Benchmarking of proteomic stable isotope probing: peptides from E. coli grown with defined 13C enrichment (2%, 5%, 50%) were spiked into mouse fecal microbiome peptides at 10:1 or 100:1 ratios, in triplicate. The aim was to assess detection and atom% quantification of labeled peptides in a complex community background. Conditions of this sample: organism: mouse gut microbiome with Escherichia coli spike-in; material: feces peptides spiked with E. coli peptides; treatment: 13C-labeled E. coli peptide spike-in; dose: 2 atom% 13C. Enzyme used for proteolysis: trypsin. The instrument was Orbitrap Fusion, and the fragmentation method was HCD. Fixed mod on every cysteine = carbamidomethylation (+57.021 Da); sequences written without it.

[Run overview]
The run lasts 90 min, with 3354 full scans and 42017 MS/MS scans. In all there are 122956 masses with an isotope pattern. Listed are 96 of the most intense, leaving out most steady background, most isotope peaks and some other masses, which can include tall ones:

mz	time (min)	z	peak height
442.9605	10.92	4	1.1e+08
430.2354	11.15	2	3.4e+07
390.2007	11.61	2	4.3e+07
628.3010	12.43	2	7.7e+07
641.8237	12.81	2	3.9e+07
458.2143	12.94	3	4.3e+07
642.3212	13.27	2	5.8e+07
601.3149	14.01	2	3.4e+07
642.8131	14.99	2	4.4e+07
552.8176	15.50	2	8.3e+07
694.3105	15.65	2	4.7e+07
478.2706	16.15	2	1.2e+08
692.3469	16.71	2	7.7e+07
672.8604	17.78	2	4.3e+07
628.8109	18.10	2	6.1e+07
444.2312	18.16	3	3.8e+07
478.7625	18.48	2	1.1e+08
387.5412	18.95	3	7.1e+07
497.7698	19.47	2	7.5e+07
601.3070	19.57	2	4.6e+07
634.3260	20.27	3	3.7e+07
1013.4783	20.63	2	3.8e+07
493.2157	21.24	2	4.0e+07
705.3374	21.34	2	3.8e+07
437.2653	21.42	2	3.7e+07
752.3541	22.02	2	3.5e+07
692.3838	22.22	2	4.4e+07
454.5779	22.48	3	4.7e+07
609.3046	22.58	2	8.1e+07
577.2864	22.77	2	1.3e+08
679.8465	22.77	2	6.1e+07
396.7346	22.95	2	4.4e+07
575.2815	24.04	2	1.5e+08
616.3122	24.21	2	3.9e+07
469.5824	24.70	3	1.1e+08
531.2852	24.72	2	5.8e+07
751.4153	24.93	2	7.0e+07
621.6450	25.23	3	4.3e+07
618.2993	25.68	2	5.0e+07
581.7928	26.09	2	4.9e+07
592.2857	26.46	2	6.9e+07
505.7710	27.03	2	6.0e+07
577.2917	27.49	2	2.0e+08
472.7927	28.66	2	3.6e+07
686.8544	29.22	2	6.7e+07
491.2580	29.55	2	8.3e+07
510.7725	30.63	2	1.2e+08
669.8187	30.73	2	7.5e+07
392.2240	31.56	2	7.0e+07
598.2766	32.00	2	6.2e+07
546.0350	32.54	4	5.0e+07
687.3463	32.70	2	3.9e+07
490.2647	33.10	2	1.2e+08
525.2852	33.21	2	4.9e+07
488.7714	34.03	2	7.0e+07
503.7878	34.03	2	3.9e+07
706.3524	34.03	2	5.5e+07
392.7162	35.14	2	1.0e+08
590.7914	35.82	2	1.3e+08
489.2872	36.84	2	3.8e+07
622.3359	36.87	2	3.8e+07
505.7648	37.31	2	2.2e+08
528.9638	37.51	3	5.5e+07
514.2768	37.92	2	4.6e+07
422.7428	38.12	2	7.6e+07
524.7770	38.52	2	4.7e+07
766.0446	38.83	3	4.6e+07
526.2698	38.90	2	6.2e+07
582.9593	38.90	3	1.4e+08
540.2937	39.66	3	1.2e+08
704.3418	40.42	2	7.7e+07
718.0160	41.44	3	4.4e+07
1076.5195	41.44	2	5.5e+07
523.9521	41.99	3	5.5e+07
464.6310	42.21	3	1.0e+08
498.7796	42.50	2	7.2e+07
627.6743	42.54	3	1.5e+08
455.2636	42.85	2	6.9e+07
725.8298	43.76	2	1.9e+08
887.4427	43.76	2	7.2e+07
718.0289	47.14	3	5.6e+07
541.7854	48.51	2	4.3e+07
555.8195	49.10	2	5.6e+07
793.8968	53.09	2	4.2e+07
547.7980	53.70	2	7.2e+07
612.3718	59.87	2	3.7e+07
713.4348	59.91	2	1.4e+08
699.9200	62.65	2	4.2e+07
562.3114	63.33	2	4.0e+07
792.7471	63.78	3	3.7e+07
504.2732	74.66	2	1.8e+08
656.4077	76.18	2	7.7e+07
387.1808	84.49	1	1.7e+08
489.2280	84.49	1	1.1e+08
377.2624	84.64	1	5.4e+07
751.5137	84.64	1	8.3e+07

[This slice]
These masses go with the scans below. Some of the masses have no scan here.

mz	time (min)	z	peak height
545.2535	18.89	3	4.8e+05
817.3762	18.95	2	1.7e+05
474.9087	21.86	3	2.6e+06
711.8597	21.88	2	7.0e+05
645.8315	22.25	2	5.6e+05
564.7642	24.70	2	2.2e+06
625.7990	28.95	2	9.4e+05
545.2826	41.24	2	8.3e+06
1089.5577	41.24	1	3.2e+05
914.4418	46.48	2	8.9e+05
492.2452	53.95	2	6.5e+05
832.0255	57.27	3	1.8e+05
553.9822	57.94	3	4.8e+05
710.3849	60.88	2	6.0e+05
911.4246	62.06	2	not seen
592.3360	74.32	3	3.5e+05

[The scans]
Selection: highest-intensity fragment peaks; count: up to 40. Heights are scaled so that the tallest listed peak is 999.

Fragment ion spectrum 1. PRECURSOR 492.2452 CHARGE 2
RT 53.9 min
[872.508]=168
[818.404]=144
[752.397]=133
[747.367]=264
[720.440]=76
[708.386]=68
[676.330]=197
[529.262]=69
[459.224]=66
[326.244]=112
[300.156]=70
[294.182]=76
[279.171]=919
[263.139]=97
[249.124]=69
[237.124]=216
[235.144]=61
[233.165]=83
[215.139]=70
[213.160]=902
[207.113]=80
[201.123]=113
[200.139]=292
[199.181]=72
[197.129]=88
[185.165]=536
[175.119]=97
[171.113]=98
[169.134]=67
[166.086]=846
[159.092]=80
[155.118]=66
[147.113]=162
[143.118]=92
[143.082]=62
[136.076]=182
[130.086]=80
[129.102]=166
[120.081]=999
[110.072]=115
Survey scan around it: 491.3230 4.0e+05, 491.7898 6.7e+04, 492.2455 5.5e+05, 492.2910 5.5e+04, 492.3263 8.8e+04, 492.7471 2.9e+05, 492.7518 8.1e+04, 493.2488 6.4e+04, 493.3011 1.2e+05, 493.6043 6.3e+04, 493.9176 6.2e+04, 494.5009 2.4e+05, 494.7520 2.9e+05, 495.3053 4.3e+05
Putative peptide: KDDLGFAAF
Estimated probability: 98%
Peak assignments: 120.081 (immonium F), 166.086 (y1), 237.124 (y2), 529.262 (b5), 676.330 (b6), 747.367 (b7), 818.404 (b8)

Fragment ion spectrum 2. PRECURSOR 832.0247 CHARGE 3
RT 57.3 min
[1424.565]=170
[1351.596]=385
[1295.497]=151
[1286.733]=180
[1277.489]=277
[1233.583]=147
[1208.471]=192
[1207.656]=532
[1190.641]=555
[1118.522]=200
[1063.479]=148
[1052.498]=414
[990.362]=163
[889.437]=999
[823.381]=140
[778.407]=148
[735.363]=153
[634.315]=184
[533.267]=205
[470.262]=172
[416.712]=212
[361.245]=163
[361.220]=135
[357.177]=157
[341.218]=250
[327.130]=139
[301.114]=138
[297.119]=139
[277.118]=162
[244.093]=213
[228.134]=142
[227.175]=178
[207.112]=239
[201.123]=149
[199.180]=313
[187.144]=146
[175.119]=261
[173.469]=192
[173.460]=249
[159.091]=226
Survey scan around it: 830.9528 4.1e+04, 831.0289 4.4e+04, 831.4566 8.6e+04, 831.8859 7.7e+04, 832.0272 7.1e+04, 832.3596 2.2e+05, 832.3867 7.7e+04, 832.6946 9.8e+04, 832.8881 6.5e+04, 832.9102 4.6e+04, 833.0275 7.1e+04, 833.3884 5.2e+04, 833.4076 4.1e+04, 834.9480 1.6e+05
Putative peptide: SFDMDHEQFASFYGPTTGDSVR
Estimated probability: 99%
Peak assignments: 175.119 (y1), 207.112 (a2), 357.177 (int. GPTT), 361.220 (y3), 416.712 (y8++), 533.267 (y5), 634.315 (y6), 735.363 (y7), 889.437 (y9), 990.362 (b8), 1052.498 (y10), 1208.471 (b10), 1277.489 (b11-H2O), 1295.497 (b11), 1424.565 (b12-H2O)

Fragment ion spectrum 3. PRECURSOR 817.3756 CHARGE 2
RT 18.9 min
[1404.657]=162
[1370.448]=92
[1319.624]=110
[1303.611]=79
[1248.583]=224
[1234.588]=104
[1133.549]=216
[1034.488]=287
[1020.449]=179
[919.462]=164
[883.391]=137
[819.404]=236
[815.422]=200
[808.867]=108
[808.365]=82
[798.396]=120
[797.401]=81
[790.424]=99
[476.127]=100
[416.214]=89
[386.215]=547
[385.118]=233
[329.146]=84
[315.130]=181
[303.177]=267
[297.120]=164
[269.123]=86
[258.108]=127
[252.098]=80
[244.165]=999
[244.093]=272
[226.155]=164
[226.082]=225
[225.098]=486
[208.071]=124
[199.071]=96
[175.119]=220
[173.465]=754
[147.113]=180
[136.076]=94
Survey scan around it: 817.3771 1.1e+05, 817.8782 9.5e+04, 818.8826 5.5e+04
Putative peptide: ENAADVDENERFPK
Estimated probability: 99%
Peak assignments: 147.113 (y1), 226.082 (b2-H2O), 226.155 (y2-H2O), 244.093 (b2), 244.165 (y2), 258.108 (int. AAD), 297.120 (b3-H2O), 315.130 (b3), 790.424 (y6), 808.365 (parent-H2O++), 808.867 (parent-NH3++), 919.462 (y7), 1034.488 (y8), 1133.549 (y9), 1248.583 (y10), 1319.624 (y11)

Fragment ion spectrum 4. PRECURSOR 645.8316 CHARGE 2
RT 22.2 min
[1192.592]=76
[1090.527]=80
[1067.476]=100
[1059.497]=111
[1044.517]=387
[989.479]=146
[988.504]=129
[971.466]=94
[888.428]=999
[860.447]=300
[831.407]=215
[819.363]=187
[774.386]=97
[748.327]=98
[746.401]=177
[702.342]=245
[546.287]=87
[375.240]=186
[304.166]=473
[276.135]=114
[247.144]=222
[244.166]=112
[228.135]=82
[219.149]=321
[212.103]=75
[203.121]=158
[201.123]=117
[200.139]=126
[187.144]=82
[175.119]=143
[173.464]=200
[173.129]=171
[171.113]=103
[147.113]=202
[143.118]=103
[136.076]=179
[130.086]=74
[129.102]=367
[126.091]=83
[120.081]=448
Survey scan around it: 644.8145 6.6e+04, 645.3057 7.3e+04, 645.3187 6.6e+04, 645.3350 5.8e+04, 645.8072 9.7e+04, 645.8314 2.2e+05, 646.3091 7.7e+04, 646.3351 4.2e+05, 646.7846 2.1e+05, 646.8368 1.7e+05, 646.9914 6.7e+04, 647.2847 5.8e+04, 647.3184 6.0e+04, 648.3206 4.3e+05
Putative peptide: VFGVGGGGSNAVNR
Estimated probability: 90%
Peak assignments: 120.081 (immonium F), 143.118 (int. AV-CO), 171.113 (int. AV), 175.119 (y1), 219.149 (a2), 247.144 (b2), 304.166 (b3), 774.386 (y8), 831.407 (y9), 888.428 (y10), 1044.517 (y12)

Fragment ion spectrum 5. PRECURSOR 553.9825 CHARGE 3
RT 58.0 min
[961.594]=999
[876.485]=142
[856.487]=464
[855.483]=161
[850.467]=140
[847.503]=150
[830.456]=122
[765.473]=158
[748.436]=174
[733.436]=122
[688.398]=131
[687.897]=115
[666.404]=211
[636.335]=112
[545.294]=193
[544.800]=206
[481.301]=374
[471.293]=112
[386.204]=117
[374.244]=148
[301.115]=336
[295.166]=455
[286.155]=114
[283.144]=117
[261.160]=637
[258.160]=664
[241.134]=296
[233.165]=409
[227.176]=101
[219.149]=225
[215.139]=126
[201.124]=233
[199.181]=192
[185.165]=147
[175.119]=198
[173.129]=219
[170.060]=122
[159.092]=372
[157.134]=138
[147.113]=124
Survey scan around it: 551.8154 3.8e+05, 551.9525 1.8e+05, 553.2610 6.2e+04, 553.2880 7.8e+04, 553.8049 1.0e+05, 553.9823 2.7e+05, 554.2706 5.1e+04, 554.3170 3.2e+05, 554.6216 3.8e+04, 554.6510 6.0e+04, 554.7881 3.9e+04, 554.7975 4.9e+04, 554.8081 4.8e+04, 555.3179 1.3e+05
Putative peptide: WVGENLPVVLHVAAR
Estimated probability: 90%
Peak assignments: 159.092 (immonium W), 175.119 (y1), 258.160 (a2), 286.155 (b2), 301.115 (int. GEN), 481.301 (y9++), 666.404 (y6), 687.897 (y13++), 688.398 (y13++ M+1), 765.473 (y7), 961.594 (y9)

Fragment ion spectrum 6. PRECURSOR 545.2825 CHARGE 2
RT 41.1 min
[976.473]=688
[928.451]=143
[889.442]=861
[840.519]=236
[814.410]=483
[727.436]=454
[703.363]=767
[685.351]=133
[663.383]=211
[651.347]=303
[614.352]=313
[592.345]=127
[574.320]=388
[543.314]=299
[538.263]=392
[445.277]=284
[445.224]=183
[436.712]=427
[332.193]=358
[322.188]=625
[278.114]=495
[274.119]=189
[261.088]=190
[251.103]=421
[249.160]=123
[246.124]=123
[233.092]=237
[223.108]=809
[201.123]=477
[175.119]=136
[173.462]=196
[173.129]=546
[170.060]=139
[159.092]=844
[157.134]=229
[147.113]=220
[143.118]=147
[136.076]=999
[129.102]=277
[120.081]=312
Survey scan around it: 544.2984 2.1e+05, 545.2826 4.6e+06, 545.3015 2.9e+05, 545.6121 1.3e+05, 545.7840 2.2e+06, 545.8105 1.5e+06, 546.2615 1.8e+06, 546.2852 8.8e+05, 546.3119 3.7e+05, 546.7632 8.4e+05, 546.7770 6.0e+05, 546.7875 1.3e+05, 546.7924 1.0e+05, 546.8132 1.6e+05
Putative peptide: LSWEELGQK
Estimated probability: 99%
Peak assignments: 129.102 (y1-H2O), 147.113 (y1), 159.092 (immonium W), 173.129 (a2), 201.123 (b2), 246.124 (int. SW-CO), 274.119 (int. SW), 332.193 (y3), 436.712 (y7-NH3++), 445.224 (y7++), 445.277 (y4), 574.320 (y5), 685.351 (y6-H2O), 703.363 (y6), 889.442 (y7), 976.473 (y8)

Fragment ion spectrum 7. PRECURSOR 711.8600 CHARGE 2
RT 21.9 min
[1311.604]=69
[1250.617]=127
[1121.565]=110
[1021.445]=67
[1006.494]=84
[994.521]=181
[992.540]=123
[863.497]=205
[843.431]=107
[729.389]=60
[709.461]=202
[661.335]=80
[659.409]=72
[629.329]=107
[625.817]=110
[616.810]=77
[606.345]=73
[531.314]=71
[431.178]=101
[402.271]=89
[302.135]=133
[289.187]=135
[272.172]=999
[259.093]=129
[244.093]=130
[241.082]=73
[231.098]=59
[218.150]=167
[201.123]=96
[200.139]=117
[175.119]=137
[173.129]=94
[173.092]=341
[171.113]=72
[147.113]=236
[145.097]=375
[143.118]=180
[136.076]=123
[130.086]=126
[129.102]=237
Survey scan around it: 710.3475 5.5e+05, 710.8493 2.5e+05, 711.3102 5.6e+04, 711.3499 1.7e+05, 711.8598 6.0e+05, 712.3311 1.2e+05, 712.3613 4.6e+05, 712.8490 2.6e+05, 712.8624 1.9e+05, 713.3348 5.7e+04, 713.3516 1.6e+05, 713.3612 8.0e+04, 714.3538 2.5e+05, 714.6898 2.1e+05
Putative peptide: TAEEEGFKEIAAK
Estimated probability: 99%
Peak assignments: 129.102 (y1-H2O), 130.086 (y1-NH3), 145.097 (a2), 147.113 (y1), 173.092 (b2), 200.139 (y2-H2O), 201.123 (y2-NH3), 218.150 (y2), 231.098 (int. EE-CO), 241.082 (int. EE-H2O), 259.093 (int. EE), 289.187 (y3), 302.135 (b3), 402.271 (y4), 431.178 (b4), 531.314 (y5), 616.810 (y11-H2O++), 625.817 (y11++), 659.409 (y6), 661.335 (y12++), 863.497 (y8), 992.540 (y9), 1021.445 (b9), 1250.617 (y11)

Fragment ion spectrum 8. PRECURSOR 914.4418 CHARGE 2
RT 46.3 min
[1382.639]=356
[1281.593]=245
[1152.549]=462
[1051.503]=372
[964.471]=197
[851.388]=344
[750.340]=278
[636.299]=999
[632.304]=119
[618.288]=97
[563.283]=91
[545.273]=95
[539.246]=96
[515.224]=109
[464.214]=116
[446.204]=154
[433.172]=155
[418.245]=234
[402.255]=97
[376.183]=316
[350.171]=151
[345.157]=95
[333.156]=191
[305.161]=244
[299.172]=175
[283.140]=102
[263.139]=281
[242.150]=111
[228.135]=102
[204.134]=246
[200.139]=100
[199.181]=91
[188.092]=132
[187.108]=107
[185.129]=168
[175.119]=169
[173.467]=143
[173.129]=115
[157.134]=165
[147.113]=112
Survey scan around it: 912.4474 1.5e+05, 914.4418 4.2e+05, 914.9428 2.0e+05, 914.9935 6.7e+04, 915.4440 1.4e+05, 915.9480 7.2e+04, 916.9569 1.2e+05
Putative peptide: none found

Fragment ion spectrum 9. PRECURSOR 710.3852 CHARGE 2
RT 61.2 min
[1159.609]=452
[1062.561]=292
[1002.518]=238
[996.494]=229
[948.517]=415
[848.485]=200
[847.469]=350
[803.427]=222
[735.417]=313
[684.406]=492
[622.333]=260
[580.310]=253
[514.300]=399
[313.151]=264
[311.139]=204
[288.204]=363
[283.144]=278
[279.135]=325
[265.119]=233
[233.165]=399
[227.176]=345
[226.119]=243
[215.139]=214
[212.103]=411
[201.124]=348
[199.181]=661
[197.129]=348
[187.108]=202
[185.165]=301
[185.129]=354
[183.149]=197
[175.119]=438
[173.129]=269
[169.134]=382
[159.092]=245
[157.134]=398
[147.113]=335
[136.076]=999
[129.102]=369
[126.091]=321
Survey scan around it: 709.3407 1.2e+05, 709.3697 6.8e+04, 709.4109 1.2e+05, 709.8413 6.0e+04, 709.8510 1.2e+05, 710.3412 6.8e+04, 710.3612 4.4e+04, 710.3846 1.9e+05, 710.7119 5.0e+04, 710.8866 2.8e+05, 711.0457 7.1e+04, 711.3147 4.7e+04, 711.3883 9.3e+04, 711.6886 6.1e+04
Putative peptide: LFPNTYGLPEIR
Estimated probability: 99%
Peak assignments: 136.076 (immonium Y), 175.119 (y1), 233.165 (a2), 288.204 (y2), 313.151 (int. PNT), 514.300 (y4), 580.310 (y10++), 684.406 (y6), 847.469 (y7), 948.517 (y8), 1062.561 (y9), 1159.609 (y10)

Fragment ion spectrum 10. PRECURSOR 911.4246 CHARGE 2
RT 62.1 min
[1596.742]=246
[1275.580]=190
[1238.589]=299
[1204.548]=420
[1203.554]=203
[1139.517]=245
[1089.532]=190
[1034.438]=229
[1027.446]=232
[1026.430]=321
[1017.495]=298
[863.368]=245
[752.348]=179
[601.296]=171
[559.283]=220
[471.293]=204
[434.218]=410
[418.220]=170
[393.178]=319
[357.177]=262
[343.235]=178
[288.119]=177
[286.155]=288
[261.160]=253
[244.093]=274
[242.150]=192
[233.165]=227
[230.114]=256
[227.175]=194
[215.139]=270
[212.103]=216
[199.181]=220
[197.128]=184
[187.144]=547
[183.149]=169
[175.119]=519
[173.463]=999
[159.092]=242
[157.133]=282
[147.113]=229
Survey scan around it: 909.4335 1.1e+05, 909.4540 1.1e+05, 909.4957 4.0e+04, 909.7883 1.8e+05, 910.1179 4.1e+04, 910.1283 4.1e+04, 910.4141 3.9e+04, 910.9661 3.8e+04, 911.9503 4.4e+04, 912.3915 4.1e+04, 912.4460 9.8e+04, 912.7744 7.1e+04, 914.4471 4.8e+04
Putative peptide: VWFNADAPVQ[Deamidated]FPNCR
Estimated probability: 20%
Competing matches: VWFNADAPVQFPN[Deamidated]CR (15%)
Peak assignments under the best match: 159.092 (immonium W), 175.119 (y1), 286.155 (b2), 1204.548 (y10), 1275.580 (y11)

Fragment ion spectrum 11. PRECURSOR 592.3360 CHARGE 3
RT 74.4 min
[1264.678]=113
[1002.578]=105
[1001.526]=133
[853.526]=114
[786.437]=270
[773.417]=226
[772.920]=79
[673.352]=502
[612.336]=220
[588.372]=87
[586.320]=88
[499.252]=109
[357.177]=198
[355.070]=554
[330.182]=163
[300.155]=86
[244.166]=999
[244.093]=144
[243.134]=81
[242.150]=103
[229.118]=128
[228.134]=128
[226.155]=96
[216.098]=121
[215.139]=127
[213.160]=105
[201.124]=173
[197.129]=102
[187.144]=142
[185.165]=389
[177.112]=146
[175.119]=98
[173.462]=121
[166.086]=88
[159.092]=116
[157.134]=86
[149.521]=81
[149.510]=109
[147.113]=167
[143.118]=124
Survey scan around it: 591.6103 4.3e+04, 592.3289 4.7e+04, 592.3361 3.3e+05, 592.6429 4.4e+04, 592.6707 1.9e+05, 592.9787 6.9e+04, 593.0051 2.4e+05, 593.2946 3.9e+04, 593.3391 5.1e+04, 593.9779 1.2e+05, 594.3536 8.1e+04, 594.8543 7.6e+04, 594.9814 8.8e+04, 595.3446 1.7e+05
Putative peptide: none found

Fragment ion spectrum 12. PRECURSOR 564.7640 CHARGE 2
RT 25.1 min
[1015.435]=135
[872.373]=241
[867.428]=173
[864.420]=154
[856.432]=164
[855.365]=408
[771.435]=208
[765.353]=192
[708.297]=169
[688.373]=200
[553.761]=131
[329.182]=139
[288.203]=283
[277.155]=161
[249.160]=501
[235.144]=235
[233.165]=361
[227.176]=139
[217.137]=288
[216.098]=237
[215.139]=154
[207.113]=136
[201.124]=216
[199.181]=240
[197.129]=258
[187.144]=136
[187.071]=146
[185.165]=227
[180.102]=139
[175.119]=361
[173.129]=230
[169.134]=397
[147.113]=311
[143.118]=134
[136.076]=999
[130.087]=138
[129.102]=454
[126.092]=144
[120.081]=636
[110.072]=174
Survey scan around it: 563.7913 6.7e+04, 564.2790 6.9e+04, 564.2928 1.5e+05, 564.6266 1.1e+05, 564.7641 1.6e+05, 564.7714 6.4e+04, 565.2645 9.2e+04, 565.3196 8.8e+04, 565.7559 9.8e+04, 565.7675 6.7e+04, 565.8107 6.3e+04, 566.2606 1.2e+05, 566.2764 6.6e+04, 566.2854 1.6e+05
Putative peptide: none found

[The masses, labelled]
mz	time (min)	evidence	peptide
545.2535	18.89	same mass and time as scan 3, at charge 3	ENAADVDENERFPK
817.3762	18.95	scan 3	ENAADVDENERFPK
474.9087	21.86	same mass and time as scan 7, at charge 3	TAEEEGFKEIAAK
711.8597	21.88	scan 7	TAEEEGFKEIAAK
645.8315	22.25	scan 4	VFGVGGGGSNAVNR
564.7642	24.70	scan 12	unlabelled
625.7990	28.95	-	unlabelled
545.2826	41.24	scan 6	LSWEELGQK
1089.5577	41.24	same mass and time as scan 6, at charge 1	LSWEELGQK
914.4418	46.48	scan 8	unlabelled
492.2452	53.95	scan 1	KDDLGFAAF
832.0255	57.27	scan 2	SFDMDHEQFASFYGPTTGDSVR
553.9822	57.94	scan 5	WVGENLPVVLHVAAR
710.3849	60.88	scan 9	LFPNTYGLPEIR
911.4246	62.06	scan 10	VWFNADAPVQ[Deamidated]FPNCR (only a guess)
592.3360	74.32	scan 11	unlabelled